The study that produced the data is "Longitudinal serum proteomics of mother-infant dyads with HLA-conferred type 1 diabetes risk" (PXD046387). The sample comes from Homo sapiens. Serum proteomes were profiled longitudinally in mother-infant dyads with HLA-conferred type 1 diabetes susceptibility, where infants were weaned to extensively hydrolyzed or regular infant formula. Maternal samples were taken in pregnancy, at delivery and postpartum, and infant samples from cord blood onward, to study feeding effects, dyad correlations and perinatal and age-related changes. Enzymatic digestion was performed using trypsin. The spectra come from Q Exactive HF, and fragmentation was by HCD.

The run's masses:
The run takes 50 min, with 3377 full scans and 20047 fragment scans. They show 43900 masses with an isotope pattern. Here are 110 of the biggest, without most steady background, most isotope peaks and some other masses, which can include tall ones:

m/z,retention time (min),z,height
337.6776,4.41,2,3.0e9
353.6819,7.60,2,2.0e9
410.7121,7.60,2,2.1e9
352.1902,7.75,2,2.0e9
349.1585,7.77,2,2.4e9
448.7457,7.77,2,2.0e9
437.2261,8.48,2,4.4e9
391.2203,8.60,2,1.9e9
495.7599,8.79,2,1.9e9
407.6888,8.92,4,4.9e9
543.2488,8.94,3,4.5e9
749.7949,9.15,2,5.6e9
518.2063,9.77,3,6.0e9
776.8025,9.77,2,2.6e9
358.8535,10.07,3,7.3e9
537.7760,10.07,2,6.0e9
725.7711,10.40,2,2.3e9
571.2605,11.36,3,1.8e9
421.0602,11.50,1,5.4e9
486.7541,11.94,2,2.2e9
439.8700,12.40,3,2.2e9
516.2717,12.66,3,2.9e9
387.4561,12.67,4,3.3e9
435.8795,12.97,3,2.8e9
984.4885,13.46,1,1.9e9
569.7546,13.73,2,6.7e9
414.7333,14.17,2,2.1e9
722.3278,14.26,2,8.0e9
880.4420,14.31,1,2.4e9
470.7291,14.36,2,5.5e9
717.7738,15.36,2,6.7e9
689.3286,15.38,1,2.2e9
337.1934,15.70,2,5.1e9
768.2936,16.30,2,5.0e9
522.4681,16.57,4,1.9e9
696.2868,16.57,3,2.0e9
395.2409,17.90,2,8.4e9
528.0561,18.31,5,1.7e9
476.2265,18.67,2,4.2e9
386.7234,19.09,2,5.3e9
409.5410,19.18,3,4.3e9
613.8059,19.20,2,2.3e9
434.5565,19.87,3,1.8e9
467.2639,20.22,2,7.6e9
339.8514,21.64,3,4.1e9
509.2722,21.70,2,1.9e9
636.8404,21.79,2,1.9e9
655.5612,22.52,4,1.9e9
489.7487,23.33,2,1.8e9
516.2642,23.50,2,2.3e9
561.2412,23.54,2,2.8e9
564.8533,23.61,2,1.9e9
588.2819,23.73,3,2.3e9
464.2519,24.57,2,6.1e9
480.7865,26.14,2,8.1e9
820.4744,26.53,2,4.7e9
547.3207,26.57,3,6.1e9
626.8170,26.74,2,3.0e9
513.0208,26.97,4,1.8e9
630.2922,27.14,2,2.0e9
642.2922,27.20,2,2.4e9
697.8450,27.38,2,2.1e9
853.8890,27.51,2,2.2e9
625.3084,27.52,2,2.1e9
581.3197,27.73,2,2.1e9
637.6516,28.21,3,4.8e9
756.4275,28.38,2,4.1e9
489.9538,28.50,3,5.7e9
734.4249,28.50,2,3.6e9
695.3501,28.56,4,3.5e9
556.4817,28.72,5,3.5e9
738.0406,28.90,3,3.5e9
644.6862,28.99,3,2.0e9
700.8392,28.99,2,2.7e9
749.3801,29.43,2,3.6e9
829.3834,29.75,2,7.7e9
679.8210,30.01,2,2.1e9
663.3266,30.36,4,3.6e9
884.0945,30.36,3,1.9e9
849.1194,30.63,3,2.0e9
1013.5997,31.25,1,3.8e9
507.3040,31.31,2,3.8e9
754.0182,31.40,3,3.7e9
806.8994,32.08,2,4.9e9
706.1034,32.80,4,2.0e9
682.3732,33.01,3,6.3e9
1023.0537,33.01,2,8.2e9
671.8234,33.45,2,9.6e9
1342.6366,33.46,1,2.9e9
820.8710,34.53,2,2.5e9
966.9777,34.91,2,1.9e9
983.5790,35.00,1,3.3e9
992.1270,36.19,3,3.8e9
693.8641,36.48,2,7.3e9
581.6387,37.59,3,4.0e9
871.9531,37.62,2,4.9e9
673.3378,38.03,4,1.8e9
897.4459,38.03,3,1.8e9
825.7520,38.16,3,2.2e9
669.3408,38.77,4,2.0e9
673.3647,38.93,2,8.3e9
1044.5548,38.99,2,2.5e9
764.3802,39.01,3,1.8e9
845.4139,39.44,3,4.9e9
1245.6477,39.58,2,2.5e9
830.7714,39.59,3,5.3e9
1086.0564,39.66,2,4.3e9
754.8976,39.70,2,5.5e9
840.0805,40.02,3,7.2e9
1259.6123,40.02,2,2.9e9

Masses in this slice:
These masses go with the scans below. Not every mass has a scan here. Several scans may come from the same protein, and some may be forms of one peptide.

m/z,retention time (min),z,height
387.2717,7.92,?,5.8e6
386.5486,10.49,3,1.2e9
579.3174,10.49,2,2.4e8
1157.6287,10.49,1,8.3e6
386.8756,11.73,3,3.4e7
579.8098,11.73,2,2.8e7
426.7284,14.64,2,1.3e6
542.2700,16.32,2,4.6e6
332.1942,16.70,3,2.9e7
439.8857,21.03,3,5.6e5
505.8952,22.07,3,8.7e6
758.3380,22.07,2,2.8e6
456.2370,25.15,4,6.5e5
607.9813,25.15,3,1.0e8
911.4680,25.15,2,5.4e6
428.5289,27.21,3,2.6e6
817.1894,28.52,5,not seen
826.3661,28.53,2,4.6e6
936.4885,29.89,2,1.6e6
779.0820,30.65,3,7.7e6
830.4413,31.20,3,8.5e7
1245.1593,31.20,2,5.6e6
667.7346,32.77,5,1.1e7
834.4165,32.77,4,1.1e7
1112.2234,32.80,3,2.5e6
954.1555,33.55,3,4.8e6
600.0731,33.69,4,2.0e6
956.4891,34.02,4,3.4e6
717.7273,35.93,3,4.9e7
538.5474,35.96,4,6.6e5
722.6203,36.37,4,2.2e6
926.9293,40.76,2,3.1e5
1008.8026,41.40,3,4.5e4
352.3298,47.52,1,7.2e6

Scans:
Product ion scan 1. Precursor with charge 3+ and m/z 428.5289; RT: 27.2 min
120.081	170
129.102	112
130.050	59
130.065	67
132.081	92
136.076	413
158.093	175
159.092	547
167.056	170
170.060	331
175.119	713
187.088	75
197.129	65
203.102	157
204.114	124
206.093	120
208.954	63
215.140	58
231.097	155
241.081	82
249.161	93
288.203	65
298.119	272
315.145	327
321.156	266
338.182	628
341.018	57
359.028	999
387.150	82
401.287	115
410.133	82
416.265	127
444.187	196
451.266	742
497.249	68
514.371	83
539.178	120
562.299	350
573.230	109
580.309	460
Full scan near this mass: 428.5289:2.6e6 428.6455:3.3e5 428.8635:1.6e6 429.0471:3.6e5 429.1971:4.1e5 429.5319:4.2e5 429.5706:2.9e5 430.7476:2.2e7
Proposed peptide: WQEEMELYR
Confidence in the match: 0.99
Protein: Apolipoprotein A-I (APOA1, P02647)
Fragment ions: 175.12 -> y1, 338.18 -> y2, 451.27 -> y3, 580.31 -> y4, 315.15 -> b2, 444.19 -> b3, 573.23 -> b4, 158.09 -> y1-NH3, 321.16 -> y2-NH3, 562.30 -> y4-H2O, 298.12 -> b2-NH3, 387.15 -> int. QEE, 136.08 -> immonium Y, 159.09 -> immonium W

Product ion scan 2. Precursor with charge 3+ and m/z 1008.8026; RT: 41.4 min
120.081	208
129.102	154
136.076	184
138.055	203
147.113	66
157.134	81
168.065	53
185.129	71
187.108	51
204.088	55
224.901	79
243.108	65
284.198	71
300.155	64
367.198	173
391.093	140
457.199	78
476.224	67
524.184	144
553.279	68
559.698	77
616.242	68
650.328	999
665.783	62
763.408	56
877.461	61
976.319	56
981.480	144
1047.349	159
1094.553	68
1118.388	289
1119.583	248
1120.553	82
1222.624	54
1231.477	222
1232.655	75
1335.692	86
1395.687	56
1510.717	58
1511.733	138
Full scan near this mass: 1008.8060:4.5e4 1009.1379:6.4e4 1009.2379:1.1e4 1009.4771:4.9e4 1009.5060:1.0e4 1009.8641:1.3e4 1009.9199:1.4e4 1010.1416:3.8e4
Proposed peptide: C[+57.0215]DDPETEEAALVAIDYINQNLPWGYK
Confidence in the match: 0.99
Protein: Alpha-2-HS-glycoprotein (AHSG, P02765)
Fragment ions: 147.11 -> y1, 367.20 -> y3, 553.28 -> y4, 650.33 -> y5, 763.41 -> y6, 877.46 -> y7, 1232.66 -> y10, 1395.69 -> y11, 1510.72 -> y12, 391.09 -> b3, 976.32 -> b8, 1047.35 -> b9, 1118.39 -> b10, 1231.48 -> b11, 129.10 -> y1-H2O, 157.13 -> int. AL-CO, 185.13 -> int. AL, 243.11 -> int. NQ, 284.20 -> int. ALV, 300.16 -> int. AID, 136.08 -> immonium Y

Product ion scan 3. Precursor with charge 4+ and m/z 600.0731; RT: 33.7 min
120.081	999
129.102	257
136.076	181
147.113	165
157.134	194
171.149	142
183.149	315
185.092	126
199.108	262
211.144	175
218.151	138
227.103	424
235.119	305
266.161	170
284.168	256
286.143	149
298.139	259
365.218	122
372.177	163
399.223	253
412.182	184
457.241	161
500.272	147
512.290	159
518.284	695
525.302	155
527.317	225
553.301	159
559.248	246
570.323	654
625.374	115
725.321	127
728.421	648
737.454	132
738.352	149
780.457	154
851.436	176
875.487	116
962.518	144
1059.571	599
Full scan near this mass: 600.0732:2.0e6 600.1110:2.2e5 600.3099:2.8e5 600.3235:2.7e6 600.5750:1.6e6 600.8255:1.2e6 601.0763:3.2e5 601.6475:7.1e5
Proposed peptide: [+43.0058]-KGEVLPLPEANFPSFPLPHHK
Confidence in the match: 0.35
Protein: Histidine-rich glycoprotein (HRG, P04196), if the peptide is right
Fragment ions: 147.11 -> y1, 284.17 -> y2, 518.28 -> y4, 728.42 -> y6, 875.49 -> y7, 962.52 -> y8, 1059.57 -> y9, 457.24 -> b4, 570.32 -> b5, 780.46 -> b7, 129.10 -> y1-H2O, 266.16 -> y2-H2O, 500.27 -> y4-H2O, 553.30 -> b5-NH3, 183.15 -> int. LP-CO, 185.09 -> int. PS, 199.11 -> int. PE-CO, 211.14 -> int. LP, 227.10 -> int. PE, 235.12 -> int. PH, 298.14 -> int. PEA, 372.18 -> int. PHH, 399.22 -> int. GEVL, 412.18 -> int. PEAN, 559.25 -> int. PEANF, 120.08 -> immonium F

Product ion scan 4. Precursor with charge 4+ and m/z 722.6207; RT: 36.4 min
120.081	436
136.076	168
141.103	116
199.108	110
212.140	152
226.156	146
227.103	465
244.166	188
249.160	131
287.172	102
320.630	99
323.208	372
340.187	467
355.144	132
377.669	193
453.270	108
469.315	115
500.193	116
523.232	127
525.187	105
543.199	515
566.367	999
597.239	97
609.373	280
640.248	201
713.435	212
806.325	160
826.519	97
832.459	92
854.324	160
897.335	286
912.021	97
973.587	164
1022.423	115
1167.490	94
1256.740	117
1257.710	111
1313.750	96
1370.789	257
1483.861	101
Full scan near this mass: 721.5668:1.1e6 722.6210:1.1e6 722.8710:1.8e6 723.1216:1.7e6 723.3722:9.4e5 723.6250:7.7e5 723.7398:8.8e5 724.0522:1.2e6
Proposed peptide: [+43.0058]-THTC[+57.0215]PPC[+57.0215]PAPELLGGPSVFLFPPKPK
Confidence in the match: 0.90
Protein: Immunoglobulin gamma-1 heavy chain (P0DOX5) (or a close relative)
Fragment ions: 244.17 -> y2, 469.32 -> y4, 566.37 -> y5, 713.44 -> y6, 826.52 -> y7, 973.59 -> y8, 1256.74 -> y11, 1313.75 -> y12, 1370.79 -> y13, 1483.86 -> y14, 912.02 -> y17++, 543.20 -> b4, 640.25 -> b5, 320.63 -> b5++, 897.34 -> b7, 226.16 -> y2-H2O, 525.19 -> b4-H2O, 199.11 -> int. PE-CO, 227.10 -> int. PE, 323.21 -> int. PPK, 340.19 -> int. PEL, 355.14 -> int. C[+57.0215]PP, 453.27 -> int. PELL, 523.23 -> int. PPC[+57.0215]PA, 120.08 -> immonium F

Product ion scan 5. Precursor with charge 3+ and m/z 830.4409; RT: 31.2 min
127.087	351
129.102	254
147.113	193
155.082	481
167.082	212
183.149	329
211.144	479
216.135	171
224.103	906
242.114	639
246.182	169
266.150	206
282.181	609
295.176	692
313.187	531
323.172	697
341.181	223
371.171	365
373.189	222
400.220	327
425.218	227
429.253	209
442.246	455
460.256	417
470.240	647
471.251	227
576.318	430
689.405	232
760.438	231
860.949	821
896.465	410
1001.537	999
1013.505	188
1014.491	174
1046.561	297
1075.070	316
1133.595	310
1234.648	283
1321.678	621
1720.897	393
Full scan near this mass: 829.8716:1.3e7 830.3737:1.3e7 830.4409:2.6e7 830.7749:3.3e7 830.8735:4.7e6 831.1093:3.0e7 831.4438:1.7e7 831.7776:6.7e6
Proposed peptide: GPSVFPLAPSSKSTSGGTAALGC[+57.0215]LVK
Confidence in the match: 0.99
Protein: Immunoglobulin gamma-1 heavy chain (P0DOX5) (or a close relative)
Fragment ions: 147.11 -> y1, 246.18 -> y2, 576.32 -> y5, 689.41 -> y6, 760.44 -> y7, 1046.56 -> y11, 1133.60 -> y12, 1234.65 -> y13, 1321.68 -> y14, 1720.90 -> y18, 860.95 -> y18++, 896.47 -> y19++, 1001.54 -> y21++, 1075.07 -> y22++, 155.08 -> b2, 242.11 -> b3, 341.18 -> b4, 129.10 -> y1-H2O, 224.10 -> b3-H2O, 323.17 -> b4-H2O, 470.24 -> b5-H2O, 127.09 -> a2, 313.19 -> a4, 183.15 -> int. PL-CO, 211.14 -> int. PL, 216.14 -> int. SK, 282.18 -> int. PLA, 373.19 -> int. C[+57.0215]LV, 400.22 -> int. PSSK, 429.25 -> int. FPLA

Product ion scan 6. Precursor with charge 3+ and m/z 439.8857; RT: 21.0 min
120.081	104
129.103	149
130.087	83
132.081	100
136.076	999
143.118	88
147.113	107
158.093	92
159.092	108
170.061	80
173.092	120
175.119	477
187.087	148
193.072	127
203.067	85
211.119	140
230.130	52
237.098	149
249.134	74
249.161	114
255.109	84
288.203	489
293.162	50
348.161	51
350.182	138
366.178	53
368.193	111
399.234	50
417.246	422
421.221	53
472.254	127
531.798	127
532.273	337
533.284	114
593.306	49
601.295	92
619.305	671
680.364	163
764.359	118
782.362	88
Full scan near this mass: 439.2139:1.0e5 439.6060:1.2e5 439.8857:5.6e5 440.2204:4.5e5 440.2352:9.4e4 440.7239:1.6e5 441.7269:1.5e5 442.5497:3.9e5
Proposed peptide: TH[+15.9949]LAPYSDELR
Confidence in the match: 0.75
Protein: Apolipoprotein A-I (APOA1, P02647), if the peptide is right
Fragment ions: 175.12 -> y1, 288.20 -> y2, 417.25 -> y3, 532.27 -> y4, 619.31 -> y5, 782.36 -> y6, 255.11 -> b2, 368.19 -> b3, 158.09 -> y1-NH3, 399.23 -> y3-H2O, 601.30 -> y5-H2O, 764.36 -> y6-H2O, 237.10 -> b2-H2O, 421.22 -> b4-H2O, 203.07 -> int. SD, 136.08 -> immonium Y

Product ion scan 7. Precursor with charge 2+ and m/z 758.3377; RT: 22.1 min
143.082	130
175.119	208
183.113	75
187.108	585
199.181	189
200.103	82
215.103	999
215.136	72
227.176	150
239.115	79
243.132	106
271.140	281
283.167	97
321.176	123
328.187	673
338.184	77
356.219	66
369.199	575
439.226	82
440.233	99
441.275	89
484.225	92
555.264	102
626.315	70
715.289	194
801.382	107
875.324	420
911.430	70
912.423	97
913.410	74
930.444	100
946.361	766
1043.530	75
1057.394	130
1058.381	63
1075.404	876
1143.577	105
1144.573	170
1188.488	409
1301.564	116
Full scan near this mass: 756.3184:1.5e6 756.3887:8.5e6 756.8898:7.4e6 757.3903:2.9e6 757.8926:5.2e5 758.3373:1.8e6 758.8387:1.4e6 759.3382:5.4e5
Proposed peptide: DVLLEAC[+57.0215]C[+57.0215]ADGHR
Confidence in the match: 0.99
Protein: Fibulin-1 (FBLN1, P23142)
Fragment ions: 175.12 -> y1, 369.20 -> y3, 484.23 -> y4, 555.26 -> y5, 715.29 -> y6, 875.32 -> y7, 946.36 -> y8, 1075.40 -> y9, 1188.49 -> y10, 1301.56 -> y11, 215.10 -> b2, 328.19 -> b3, 441.28 -> b4, 801.38 -> b7, 1057.39 -> y9-H2O, 1058.38 -> y9-NH3, 187.11 -> a2, 199.18 -> int. LL-CO, 227.18 -> int. LL, 243.13 -> int. LE, 356.22 -> int. LLE

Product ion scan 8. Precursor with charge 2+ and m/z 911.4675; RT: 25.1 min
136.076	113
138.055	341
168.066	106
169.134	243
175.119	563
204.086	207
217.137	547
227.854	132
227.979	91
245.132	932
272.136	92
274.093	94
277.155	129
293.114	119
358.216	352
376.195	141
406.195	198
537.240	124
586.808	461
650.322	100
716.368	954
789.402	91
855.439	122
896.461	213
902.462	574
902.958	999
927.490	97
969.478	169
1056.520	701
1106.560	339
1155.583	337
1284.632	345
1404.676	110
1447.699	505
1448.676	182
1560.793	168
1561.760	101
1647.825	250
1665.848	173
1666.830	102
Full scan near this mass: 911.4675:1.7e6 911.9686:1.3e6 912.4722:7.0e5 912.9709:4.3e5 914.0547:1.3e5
Proposed peptide: LMIYEVSNRPSGVSNR
Confidence in the match: 0.90
Protein: Immunoglobulin lambda variable 2-14 (IGLV2-14, P01704)
Fragment ions: 175.12 -> y1, 376.20 -> y3, 716.37 -> y7, 586.81 -> y11++, 789.40 -> y14++, 245.13 -> b2, 358.22 -> b3, 650.32 -> b5, 1106.56 -> b9, 1647.83 -> b15, 272.14 -> y2-NH3, 855.44 -> y8-NH3, 969.48 -> y9-NH3, 1056.52 -> y10-NH3, 1155.58 -> y11-NH3, 1284.63 -> y12-NH3, 1447.70 -> y13-NH3, 217.14 -> a2, 902.46 -> parent-H2O++, 902.96 -> parent-NH3++, 277.16 -> int. IY, 293.11 -> int. YE, 406.20 -> int. IYE, 537.24 -> int. MIYE, 136.08 -> immonium Y

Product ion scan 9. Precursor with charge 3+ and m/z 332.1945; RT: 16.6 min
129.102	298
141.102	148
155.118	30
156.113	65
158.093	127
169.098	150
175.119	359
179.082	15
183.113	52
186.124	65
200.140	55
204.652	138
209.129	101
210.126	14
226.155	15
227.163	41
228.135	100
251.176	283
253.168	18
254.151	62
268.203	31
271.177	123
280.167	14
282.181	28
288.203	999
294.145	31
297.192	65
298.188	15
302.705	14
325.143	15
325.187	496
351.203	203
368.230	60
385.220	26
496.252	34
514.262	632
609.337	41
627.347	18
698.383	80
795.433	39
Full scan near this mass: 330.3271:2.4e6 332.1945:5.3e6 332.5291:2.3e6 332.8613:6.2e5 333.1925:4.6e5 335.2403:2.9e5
Proposed peptide: AKPALED[-18.0106]LR
Confidence in the match: 0.80
Other candidates: AKPALE[-18.0106]DLR - 0.10
Protein: Apolipoprotein A-I (APOA1, P02647)
Fragment ions (top candidate): 175.12 -> y1, 288.20 -> y2, 385.22 -> y3, 514.26 -> y4, 627.35 -> y5, 698.38 -> y6, 795.43 -> y7, 200.14 -> b2, 297.19 -> b3, 368.23 -> b4, 158.09 -> y1-NH3, 271.18 -> y2-NH3, 496.25 -> y4-H2O, 609.34 -> y5-H2O, 183.11 -> b2-NH3, 280.17 -> b3-NH3, 351.20 -> b4-NH3, 141.10 -> int. PA-CO, 169.10 -> int. PA, 226.16 -> int. KP, 282.18 -> int. PAL

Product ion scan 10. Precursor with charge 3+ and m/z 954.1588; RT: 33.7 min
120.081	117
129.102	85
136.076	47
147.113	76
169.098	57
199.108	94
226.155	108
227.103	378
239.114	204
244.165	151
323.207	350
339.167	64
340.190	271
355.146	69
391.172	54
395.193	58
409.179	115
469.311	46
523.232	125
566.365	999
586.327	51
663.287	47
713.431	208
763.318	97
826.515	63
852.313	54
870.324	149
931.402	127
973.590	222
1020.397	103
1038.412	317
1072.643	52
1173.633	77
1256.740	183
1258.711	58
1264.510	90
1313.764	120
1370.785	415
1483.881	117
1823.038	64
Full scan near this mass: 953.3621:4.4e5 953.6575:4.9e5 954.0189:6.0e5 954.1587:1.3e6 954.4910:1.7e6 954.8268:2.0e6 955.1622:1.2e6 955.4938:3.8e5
Proposed peptide: THTC[+57.0215]PP[+15.9949]C[+57.0215]PAPELLGGPSVFLFPPKPK
Confidence in the match: 0.35
Other candidates: THTC[+57.0215]P[+15.9949]PC[+57.0215]PAPELLGGPSVFLFPPKPK - 0.35
Protein: Immunoglobulin gamma-1 heavy chain (P0DOX5) (or a close relative), if the peptide is right
Fragment ions (top candidate): 147.11 -> y1, 244.17 -> y2, 469.31 -> y4, 566.37 -> y5, 713.43 -> y6, 826.52 -> y7, 973.59 -> y8, 1072.64 -> y9, 1256.74 -> y11, 1313.76 -> y12, 1370.79 -> y13, 1483.88 -> y14, 1823.04 -> y17, 239.11 -> b2, 870.32 -> b7, 1038.41 -> b9, 1264.51 -> b11, 129.10 -> y1-H2O, 226.16 -> y2-H2O, 852.31 -> b7-H2O, 1020.40 -> b9-H2O, 169.10 -> int. PA, 199.11 -> int. PE-CO, 227.10 -> int. PE, 323.21 -> int. PPK, 395.19 -> int. PAPE, 120.08 -> immonium F

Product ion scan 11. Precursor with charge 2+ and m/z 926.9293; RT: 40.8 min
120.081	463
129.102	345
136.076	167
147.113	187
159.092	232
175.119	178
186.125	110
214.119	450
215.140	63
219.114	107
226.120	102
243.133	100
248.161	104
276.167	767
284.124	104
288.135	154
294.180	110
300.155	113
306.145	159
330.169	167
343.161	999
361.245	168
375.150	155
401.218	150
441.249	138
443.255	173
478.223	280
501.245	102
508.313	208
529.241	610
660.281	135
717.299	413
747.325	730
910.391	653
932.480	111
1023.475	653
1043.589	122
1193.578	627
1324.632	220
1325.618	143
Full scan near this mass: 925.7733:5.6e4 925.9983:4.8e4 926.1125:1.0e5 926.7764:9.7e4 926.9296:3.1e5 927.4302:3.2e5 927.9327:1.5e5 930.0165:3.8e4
Proposed peptide: [+43.0058]-GLEWMGIIYPGDSDTR
Confidence in the match: 0.90
Protein: Immunoglobulin heavy variable 5-51 (IGHV5-51, A0A0C4DH38)
Fragment ions: 175.12 -> y1, 276.17 -> y2, 478.22 -> y4, 747.33 -> y7, 910.39 -> y8, 1023.48 -> y9, 1193.58 -> y11, 1324.63 -> y12, 214.12 -> b2, 343.16 -> b3, 529.24 -> b4, 660.28 -> b5, 717.30 -> b6, 186.13 -> a2, 501.25 -> a4, 215.14 -> int. LE-CO, 243.13 -> int. LE, 375.15 -> int. WMG, 136.08 -> immonium Y, 159.09 -> immonium W

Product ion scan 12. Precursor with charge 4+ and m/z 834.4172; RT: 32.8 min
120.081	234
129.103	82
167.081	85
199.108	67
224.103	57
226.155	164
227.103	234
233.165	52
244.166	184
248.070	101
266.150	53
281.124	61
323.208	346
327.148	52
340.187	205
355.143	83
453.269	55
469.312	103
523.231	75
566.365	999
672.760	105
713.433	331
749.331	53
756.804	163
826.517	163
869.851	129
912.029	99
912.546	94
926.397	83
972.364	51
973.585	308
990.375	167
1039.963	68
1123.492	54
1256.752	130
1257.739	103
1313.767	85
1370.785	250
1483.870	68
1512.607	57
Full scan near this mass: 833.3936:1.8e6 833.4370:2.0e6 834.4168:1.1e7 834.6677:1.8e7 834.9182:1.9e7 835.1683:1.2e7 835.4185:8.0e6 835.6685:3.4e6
Compared with scan 4, the neutral mass is about 447.19 Da heavier. Shared peaks include scan 4's y6, y7, y8, y11, y12, y13, y14 and y17++. Moved by the same mass: scan 4's b4 to 990.38 (b8 here).
Proposed peptide: SC[+57.0215]DKTHTC[+57.0215]PPC[+57.0215]PAPELLGGPSVFLFPPKPK
Confidence in the match: 0.99
Protein: Immunoglobulin gamma-1 heavy chain (P0DOX5) (or a close relative)
Fragment ions: 244.17 -> y2, 469.31 -> y4, 566.37 -> y5, 713.43 -> y6, 826.52 -> y7, 973.59 -> y8, 1256.75 -> y11, 1313.77 -> y12, 1370.79 -> y13, 1483.87 -> y14, 912.03 -> y17++, 248.07 -> b2, 990.38 -> b8, 672.76 -> b11++, 1512.61 -> b13, 756.80 -> b13++, 869.85 -> b15++, 926.40 -> b16++, 1039.96 -> b19++, 129.10 -> y1-H2O, 226.16 -> y2-H2O, 972.36 -> b8-H2O, 1123.49 -> b21-NH3++, 199.11 -> int. PE-CO, 227.10 -> int. PE, 266.15 -> int. PAP, 323.21 -> int. PPK, 340.19 -> int. PEL, 355.14 -> int. C[+57.0215]PP, 453.27 -> int. PELL, 523.23 -> int. PPC[+57.0215]PA, 120.08 -> immonium F

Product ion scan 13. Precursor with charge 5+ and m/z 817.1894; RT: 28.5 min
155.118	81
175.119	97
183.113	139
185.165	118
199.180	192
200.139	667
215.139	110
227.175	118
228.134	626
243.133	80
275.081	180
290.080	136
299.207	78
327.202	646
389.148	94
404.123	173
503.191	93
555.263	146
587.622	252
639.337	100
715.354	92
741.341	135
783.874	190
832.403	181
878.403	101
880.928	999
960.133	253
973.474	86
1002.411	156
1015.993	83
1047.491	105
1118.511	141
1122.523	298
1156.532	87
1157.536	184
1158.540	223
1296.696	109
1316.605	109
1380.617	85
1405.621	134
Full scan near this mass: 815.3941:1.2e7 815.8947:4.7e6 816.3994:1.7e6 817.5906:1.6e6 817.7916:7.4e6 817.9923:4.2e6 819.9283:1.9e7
Proposed peptide: NLVINC[+57.0215]EVFDPQEHENINGVPPHLGHPFHWGGHER
Confidence in the match: 0.90
Protein: Histidine-rich glycoprotein (HRG, P04196)
Fragment ions: 175.12 -> y1, 555.26 -> y5, 741.34 -> y6, 878.40 -> y7, 1122.52 -> y9, 1316.61 -> y11, 715.35 -> y12++, 783.87 -> y13++, 832.40 -> y14++, 880.93 -> y15++, 587.62 -> y15+++, 1015.99 -> y18++, 960.13 -> y25+++, 1047.49 -> y27+++, 228.13 -> b2, 327.20 -> b3, 200.14 -> a2, 299.21 -> a3, 275.08 -> int. NC[+57.0215], 290.08 -> int. C[+57.0215]E, 389.15 -> int. C[+57.0215]EV, 404.12 -> int. NC[+57.0215]E, 503.19 -> int. NC[+57.0215]EV, 639.34 -> int. PPHLGH

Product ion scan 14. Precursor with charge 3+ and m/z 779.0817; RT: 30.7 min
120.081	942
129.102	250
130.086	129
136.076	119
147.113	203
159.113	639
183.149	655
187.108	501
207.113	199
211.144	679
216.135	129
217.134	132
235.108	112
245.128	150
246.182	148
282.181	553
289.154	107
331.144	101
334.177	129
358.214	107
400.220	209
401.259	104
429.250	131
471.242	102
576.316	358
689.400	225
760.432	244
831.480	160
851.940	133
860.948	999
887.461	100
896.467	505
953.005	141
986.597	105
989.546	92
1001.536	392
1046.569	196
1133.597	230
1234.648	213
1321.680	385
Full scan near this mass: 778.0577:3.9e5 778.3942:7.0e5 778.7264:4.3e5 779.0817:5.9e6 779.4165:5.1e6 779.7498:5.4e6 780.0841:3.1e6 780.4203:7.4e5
Compared with scan 5, the neutral mass is about 154.08 Da lighter. Recurring here: that scan's y7, y11, y12, y13, y14, y18++, y19++ and y21++. Moved by the same mass: that scan's b4 to 187.11 (b2 here).
Proposed peptide: SVFPLAPSSKSTSGGTAALGC[+57.0215]LVK
Confidence in the match: 0.99
Protein: Immunoglobulin gamma-1 heavy chain (P0DOX5) (or a close relative)
Fragment ions: 147.11 -> y1, 246.18 -> y2, 576.32 -> y5, 689.40 -> y6, 760.43 -> y7, 831.48 -> y8, 989.55 -> y10, 1046.57 -> y11, 1133.60 -> y12, 1234.65 -> y13, 1321.68 -> y14, 860.95 -> y18++, 896.47 -> y19++, 953.01 -> y20++, 1001.54 -> y21++, 187.11 -> b2, 334.18 -> b3, 129.10 -> y1-H2O, 130.09 -> y1-NH3, 851.94 -> y18-H2O++, 887.46 -> y19-H2O++, 159.11 -> a2, 183.15 -> int. PL-CO, 211.14 -> int. PL, 216.14 -> int. SK, 217.13 -> int. FP-CO, 245.13 -> int. FP, 282.18 -> int. PLA, 331.14 -> int. LGC[+57.0215], 358.21 -> int. FPL, 400.22 -> int. PSSK, 429.25 -> int. FPLA, 120.08 -> immonium F

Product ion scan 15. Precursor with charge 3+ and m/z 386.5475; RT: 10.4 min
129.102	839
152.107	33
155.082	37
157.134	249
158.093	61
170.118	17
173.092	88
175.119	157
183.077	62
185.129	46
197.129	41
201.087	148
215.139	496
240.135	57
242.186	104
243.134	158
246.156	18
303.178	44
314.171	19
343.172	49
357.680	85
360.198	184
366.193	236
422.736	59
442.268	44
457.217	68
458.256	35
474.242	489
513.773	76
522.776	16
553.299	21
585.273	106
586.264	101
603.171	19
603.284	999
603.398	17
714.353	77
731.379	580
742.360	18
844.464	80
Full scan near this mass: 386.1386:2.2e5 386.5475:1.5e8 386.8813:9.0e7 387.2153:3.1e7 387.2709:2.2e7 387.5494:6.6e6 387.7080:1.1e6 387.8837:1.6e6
Proposed peptide: LEALKENGGAR
Confidence in the match: 0.99
Protein: Apolipoprotein A-I (APOA1, P02647)
Fragment ions: 175.12 -> y1, 246.16 -> y2, 303.18 -> y3, 360.20 -> y4, 474.24 -> y5, 603.28 -> y6, 731.38 -> y7, 366.19 -> y7++, 844.46 -> y8, 422.74 -> y8++, 458.26 -> y9++, 522.78 -> y10++, 243.13 -> b2, 314.17 -> b3, 158.09 -> y1-NH3, 343.17 -> y4-NH3, 457.22 -> y5-NH3, 585.27 -> y6-H2O, 586.26 -> y6-NH3, 714.35 -> y7-NH3, 357.68 -> y7-NH3++, 513.77 -> y10-H2O++, 215.14 -> a2, 157.13 -> int. AL-CO, 173.09 -> int. EA-CO, 183.08 -> int. EA-H2O, 185.13 -> int. AL, 201.09 -> int. EA, 242.19 -> int. LK, 442.27 -> int. EALK

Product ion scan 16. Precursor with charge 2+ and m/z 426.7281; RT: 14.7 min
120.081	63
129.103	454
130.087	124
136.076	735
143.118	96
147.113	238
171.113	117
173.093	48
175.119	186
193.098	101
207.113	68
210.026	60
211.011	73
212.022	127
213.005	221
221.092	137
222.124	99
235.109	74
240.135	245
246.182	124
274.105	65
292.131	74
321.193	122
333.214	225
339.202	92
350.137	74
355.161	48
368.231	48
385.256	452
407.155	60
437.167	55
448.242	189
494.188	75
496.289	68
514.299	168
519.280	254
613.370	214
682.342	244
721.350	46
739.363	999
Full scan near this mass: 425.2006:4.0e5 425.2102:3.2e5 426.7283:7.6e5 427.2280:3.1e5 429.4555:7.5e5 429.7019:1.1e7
Proposed peptide: IGYADSVK
Confidence in the match: 0.99
Protein: Immunoglobulin heavy variable 3-9 (IGHV3-9, P01782)
Fragment ions: 147.11 -> y1, 246.18 -> y2, 333.21 -> y3, 448.24 -> y4, 519.28 -> y5, 682.34 -> y6, 739.36 -> y7, 171.11 -> b2, 129.10 -> y1-H2O, 130.09 -> y1-NH3, 721.35 -> y7-H2O, 143.12 -> a2, 193.10 -> int. GY-CO, 207.11 -> int. YA-CO, 221.09 -> int. GY, 235.11 -> int. YA, 274.11 -> int. ADS, 292.13 -> int. GYA, 350.14 -> int. YAD, 407.16 -> int. GYAD, 437.17 -> int. YADS, 136.08 -> immonium Y

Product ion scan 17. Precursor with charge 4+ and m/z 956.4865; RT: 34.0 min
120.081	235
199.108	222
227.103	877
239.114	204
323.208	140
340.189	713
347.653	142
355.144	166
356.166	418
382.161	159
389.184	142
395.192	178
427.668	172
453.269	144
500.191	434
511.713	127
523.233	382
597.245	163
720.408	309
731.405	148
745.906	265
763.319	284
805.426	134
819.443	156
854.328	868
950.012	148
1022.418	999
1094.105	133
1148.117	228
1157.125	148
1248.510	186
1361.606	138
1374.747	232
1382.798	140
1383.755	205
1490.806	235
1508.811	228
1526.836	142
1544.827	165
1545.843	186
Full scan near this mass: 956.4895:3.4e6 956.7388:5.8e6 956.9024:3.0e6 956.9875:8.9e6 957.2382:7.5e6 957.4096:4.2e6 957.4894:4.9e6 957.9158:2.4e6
Proposed peptide: THTC[+57.0215]PPC[+57.0215]PAPELLGGPSVFLFPPK[+162.0528]PKDTLMISR
Confidence in the match: 0.20
Other candidates: THTC[+57.0215]PPC[+57.0215]PAPELLGGPSVFLFPPKPK[+162.0528]DTLMISR - 0.15
Protein: Immunoglobulin gamma-1 heavy chain (P0DOX5) (or a close relative), if the peptide is right
Fragment ions (top candidate): 720.41 -> y6, 1544.83 -> y12, 239.11 -> b2, 500.19 -> b4, 597.25 -> b5, 347.65 -> b6++, 854.33 -> b7, 427.67 -> b7++, 1022.42 -> b9, 511.71 -> b9++, 1248.51 -> b11, 1361.61 -> b12, 1526.84 -> y12-H2O, 199.11 -> int. PE-CO, 227.10 -> int. PE, 340.19 -> int. PEL, 355.14 -> int. C[+57.0215]PP, 395.19 -> int. PAPE, 453.27 -> int. PELL, 523.23 -> int. PPC[+57.0215]PA, 120.08 -> immonium F, 1545.84 -> y12 isotope

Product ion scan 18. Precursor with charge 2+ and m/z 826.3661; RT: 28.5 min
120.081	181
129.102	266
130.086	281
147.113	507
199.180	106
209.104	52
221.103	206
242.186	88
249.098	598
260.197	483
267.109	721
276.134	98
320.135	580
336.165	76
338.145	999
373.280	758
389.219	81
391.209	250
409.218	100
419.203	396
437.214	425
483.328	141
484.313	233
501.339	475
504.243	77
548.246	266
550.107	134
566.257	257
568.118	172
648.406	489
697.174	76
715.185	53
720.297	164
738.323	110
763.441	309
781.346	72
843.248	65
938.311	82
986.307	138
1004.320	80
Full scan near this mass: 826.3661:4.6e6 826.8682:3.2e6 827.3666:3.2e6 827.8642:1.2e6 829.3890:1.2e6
Proposed peptide: EHAVEGDC[+47.9847]DFQLLK
Confidence in the match: 0.90
Protein: Alpha-2-HS-glycoprotein (AHSG, P02765)
Fragment ions: 147.11 -> y1, 260.20 -> y2, 373.28 -> y3, 501.34 -> y4, 648.41 -> y5, 763.44 -> y6, 267.11 -> b2, 338.15 -> b3, 437.21 -> b4, 566.26 -> b5, 1004.32 -> b9, 129.10 -> y1-H2O, 130.09 -> y1-NH3, 242.19 -> y2-H2O, 483.33 -> y4-H2O, 484.31 -> y4-NH3, 249.10 -> b2-H2O, 320.14 -> b3-H2O, 419.20 -> b4-H2O, 548.25 -> b5-H2O, 720.30 -> b7-H2O, 986.31 -> b9-H2O, 409.22 -> a4, 209.10 -> int. HA, 276.13 -> int. FQ, 389.22 -> int. FQL, 504.24 -> int. DFQL, 120.08 -> immonium F

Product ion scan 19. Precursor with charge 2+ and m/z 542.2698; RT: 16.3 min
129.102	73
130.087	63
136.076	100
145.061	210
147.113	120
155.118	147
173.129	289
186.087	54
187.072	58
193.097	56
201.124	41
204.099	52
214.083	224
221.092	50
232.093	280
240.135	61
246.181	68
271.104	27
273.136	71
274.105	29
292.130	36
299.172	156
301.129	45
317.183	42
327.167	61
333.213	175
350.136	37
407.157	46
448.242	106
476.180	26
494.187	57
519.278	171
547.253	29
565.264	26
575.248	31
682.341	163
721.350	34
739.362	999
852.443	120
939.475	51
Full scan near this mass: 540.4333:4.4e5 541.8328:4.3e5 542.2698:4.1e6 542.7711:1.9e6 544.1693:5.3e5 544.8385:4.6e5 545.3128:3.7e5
Against scan 16, this peptide measures about 231.08 Da heavier. Shared peaks include scan 16's y1, y2, y3, y4, y5, y6 and y7.
Proposed peptide: SGSIGYADSVK
Confidence in the match: 0.99
Protein: Immunoglobulin heavy variable 3-9 (IGHV3-9, P01782)
Fragment ions: 147.11 -> y1, 246.18 -> y2, 333.21 -> y3, 448.24 -> y4, 519.28 -> y5, 682.34 -> y6, 739.36 -> y7, 852.44 -> y8, 939.48 -> y9, 145.06 -> b2, 232.09 -> b3, 565.26 -> b6, 129.10 -> y1-H2O, 130.09 -> y1-NH3, 721.35 -> y7-H2O, 214.08 -> b3-H2O, 327.17 -> b4-H2O, 547.25 -> b6-H2O, 204.10 -> a3, 173.13 -> int. SI-CO, 187.07 -> int. AD, 193.10 -> int. GY-CO, 201.12 -> int. SI, 221.09 -> int. GY, 274.11 -> int. ADS, 292.13 -> int. GYA, 350.14 -> int. YAD, 407.16 -> int. GYAD, 136.08 -> immonium Y

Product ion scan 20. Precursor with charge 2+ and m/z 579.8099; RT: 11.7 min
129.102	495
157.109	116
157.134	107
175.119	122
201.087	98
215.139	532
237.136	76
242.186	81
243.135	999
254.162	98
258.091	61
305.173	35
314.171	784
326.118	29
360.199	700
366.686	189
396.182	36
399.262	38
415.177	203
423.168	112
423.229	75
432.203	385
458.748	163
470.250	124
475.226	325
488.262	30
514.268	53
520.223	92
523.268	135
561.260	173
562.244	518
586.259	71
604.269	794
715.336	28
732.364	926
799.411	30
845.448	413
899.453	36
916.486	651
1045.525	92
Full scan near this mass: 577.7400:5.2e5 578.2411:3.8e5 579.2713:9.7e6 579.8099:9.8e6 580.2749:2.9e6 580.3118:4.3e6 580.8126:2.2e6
Compared with scan 15, this peptide measures about 0.98 Da heavier. The peaks in common include scan 15's b2, b3, y1 and y4. Moved by the same mass, divided by the ion's charge: scan 15's y5 to 475.23, y6 to 604.27, y7 to 732.36, y7++ to 366.69, y8 to 845.45.
Proposed peptide: LEALKEN[+0.9840]GGAR
Confidence in the match: 0.99
Protein: Apolipoprotein A-I (APOA1, P02647)
Fragment ions: 175.12 -> y1, 360.20 -> y4, 475.23 -> y5, 604.27 -> y6, 732.36 -> y7, 366.69 -> y7++, 845.45 -> y8, 423.23 -> y8++, 916.49 -> y9, 458.75 -> y9++, 1045.53 -> y10, 523.27 -> y10++, 243.14 -> b2, 314.17 -> b3, 157.11 -> y1-H2O, 586.26 -> y6-H2O, 715.34 -> y7-NH3, 899.45 -> y9-NH3, 514.27 -> y10-H2O++, 215.14 -> a2, 201.09 -> int. EA, 242.19 -> int. LK

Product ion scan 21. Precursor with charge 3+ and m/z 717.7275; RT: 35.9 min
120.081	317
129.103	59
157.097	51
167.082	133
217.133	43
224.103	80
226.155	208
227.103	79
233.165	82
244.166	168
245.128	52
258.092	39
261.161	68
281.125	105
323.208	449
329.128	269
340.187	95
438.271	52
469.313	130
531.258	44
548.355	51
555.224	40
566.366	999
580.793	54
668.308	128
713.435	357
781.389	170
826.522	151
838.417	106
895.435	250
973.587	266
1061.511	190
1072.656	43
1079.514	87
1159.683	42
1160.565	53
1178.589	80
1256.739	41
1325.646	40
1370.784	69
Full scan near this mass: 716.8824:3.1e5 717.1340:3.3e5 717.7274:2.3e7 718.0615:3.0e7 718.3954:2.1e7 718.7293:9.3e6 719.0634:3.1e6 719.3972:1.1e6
Compared with scan 12, this peptide measures about 1183.48 Da lighter. The peaks in common include that scan's y2, y4, y5, y6, y7, y8, y11 and y13. Moved by the same mass: scan 12's b13 to 329.13 (b3 here).
Proposed peptide: C[+57.0215]PAPELLGGPSVFLFPPKPK
Confidence in the match: 0.98
Protein: Immunoglobulin gamma-1 heavy chain (P0DOX5) (or a close relative)
Fragment ions: 244.17 -> y2, 469.31 -> y4, 566.37 -> y5, 713.44 -> y6, 826.52 -> y7, 973.59 -> y8, 1072.66 -> y9, 1159.68 -> y10, 1256.74 -> y11, 1370.78 -> y13, 258.09 -> b2, 329.13 -> b3, 555.22 -> b5, 668.31 -> b6, 781.39 -> b7, 838.42 -> b8, 895.44 -> b9, 1079.51 -> b11, 1178.59 -> b12, 1325.65 -> b13, 129.10 -> y1-H2O, 226.16 -> y2-H2O, 1061.51 -> b11-H2O, 217.13 -> int. FP-CO, 227.10 -> int. PE, 233.17 -> int. FL-CO, 245.13 -> int. FP, 261.16 -> int. FL, 323.21 -> int. PPK, 340.19 -> int. PEL, 120.08 -> immonium F

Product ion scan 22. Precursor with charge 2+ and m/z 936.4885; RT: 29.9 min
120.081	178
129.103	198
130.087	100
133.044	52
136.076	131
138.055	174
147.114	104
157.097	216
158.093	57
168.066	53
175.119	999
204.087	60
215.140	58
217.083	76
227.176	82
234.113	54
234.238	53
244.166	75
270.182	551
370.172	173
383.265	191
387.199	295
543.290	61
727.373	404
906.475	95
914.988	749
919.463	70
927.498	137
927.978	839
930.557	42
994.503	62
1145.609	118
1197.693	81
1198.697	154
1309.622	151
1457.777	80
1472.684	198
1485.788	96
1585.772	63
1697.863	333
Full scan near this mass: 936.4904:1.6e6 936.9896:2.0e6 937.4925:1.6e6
Proposed peptide: [+43.0058]-LLIYSNNQRPSGVPDR
Confidence in the match: 0.40
Protein: Immunoglobulin lambda variable 1-47 (IGLV1-47, P01700) (or a close relative), if the peptide is right
Fragment ions: 175.12 -> y1, 387.20 -> y3, 543.29 -> y5, 727.37 -> y7, 157.10 -> b1, 270.18 -> b2, 383.27 -> b3, 1145.61 -> b9, 1485.79 -> b13, 1697.86 -> b15, 158.09 -> y1-NH3, 370.17 -> y3-NH3, 994.50 -> y9-NH3, 1309.62 -> y12-NH3, 1472.68 -> y13-NH3, 1585.77 -> y14-NH3, 129.10 -> a1, 927.98 -> parent-NH3++, 227.18 -> int. LI, 136.08 -> immonium Y

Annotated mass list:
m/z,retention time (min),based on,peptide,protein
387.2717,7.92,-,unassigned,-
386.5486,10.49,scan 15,LEALKENGGAR,APOA1
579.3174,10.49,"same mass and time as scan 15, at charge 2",LEALKENGGAR,APOA1
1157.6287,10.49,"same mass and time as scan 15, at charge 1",LEALKENGGAR,APOA1
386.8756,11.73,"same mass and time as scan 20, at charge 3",LEALKEN[+0.9840]GGAR,APOA1
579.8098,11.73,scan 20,LEALKEN[+0.9840]GGAR,APOA1
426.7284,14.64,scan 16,IGYADSVK,IGHV3-9
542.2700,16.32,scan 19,SGSIGYADSVK,IGHV3-9
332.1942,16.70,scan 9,AKPALED[-18.0106]LR (site uncertain),APOA1
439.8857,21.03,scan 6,TH[+15.9949]LAPYSDELR (uncertain),"APOA1, if the peptide is right"
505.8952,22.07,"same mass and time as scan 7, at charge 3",DVLLEAC[+57.0215]C[+57.0215]ADGHR,FBLN1
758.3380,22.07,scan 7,DVLLEAC[+57.0215]C[+57.0215]ADGHR,FBLN1
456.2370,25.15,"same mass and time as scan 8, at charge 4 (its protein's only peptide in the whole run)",LMIYEVSNRPSGVSNR,IGLV2-14 (rests on one peptide)
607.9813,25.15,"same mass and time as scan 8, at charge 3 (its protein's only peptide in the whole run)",LMIYEVSNRPSGVSNR,IGLV2-14 (rests on one peptide)
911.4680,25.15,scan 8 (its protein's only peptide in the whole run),LMIYEVSNRPSGVSNR,IGLV2-14 (rests on one peptide)
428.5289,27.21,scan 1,WQEEMELYR,APOA1
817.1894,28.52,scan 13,NLVINC[+57.0215]EVFDPQEHENINGVPPHLGHPFHWGGHER,HRG
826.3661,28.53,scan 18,EHAVEGDC[+47.9847]DFQLLK,AHSG
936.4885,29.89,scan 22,[+43.0058]-LLIYSNNQRPSGVPDR (only a guess),"IGLV1-47 (or a close relative), if the peptide is right"
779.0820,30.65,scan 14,SVFPLAPSSKSTSGGTAALGC[+57.0215]LVK,Immunoglobulin gamma-1 heavy chain (P0DOX5) (or a close relative)
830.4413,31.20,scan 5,GPSVFPLAPSSKSTSGGTAALGC[+57.0215]LVK,Immunoglobulin gamma-1 heavy chain (P0DOX5) (or a close relative)
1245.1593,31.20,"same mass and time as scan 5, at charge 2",GPSVFPLAPSSKSTSGGTAALGC[+57.0215]LVK,Immunoglobulin gamma-1 heavy chain (P0DOX5) (or a close relative)
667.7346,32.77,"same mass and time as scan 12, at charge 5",SC[+57.0215]DKTHTC[+57.0215]PPC[+57.0215]PAPELLGGPSVFLFPPKPK,Immunoglobulin gamma-1 heavy chain (P0DOX5) (or a close relative)
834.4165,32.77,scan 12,SC[+57.0215]DKTHTC[+57.0215]PPC[+57.0215]PAPELLGGPSVFLFPPKPK,Immunoglobulin gamma-1 heavy chain (P0DOX5) (or a close relative)
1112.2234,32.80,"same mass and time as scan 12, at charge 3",SC[+57.0215]DKTHTC[+57.0215]PPC[+57.0215]PAPELLGGPSVFLFPPKPK,Immunoglobulin gamma-1 heavy chain (P0DOX5) (or a close relative)
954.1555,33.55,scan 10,THTC[+57.0215]PP[+15.9949]C[+57.0215]PAPELLGGPSVFLFPPKPK (only a guess),"Immunoglobulin gamma-1 heavy chain (P0DOX5) (or a close relative), if the peptide is right"
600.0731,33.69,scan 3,[+43.0058]-KGEVLPLPEANFPSFPLPHHK (only a guess),"HRG, if the peptide is right"
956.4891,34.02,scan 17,THTC[+57.0215]PPC[+57.0215]PAPELLGGPSVFLFPPK[+162.0528]PKDTLMISR (only a guess),"Immunoglobulin gamma-1 heavy chain (P0DOX5) (or a close relative), if the peptide is right"
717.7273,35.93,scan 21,C[+57.0215]PAPELLGGPSVFLFPPKPK,Immunoglobulin gamma-1 heavy chain (P0DOX5) (or a close relative)
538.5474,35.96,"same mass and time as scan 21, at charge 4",C[+57.0215]PAPELLGGPSVFLFPPKPK,Immunoglobulin gamma-1 heavy chain (P0DOX5) (or a close relative)
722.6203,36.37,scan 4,[+43.0058]-THTC[+57.0215]PPC[+57.0215]PAPELLGGPSVFLFPPKPK,Immunoglobulin gamma-1 heavy chain (P0DOX5) (or a close relative)
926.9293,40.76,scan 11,[+43.0058]-GLEWMGIIYPGDSDTR,IGHV5-51
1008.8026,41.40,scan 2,C[+57.0215]DDPETEEAALVAIDYINQNLPWGYK,AHSG
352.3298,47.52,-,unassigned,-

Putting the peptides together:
- Scans 1, 9, 15 and 20: 3 peptides of Apolipoprotein A-I (APOA1, P02647). These scans cover residues 132-140, 202-212 and 231-239 of its 267 residues. Scan 6 may belong here too.
- Scans 2 and 18: 2 peptides of Alpha-2-HS-glycoprotein (AHSG, P02765). These scans cover residues 32-57 and 107-120 of its 367 residues.
- Scans 4, 5, 12, 14 and 21: 5 peptides of Immunoglobulin gamma-1 heavy chain (P0DOX5). These scans cover residues 124-149 and 221-250 of its 449 residues. Each could also come from a close relative. Scans 10 and 17 may belong here too.
- Scans 16 and 19: 2 peptides of Immunoglobulin heavy variable 3-9 (IGHV3-9, P01782). These scans cover residues 74-84 of its 118 residues.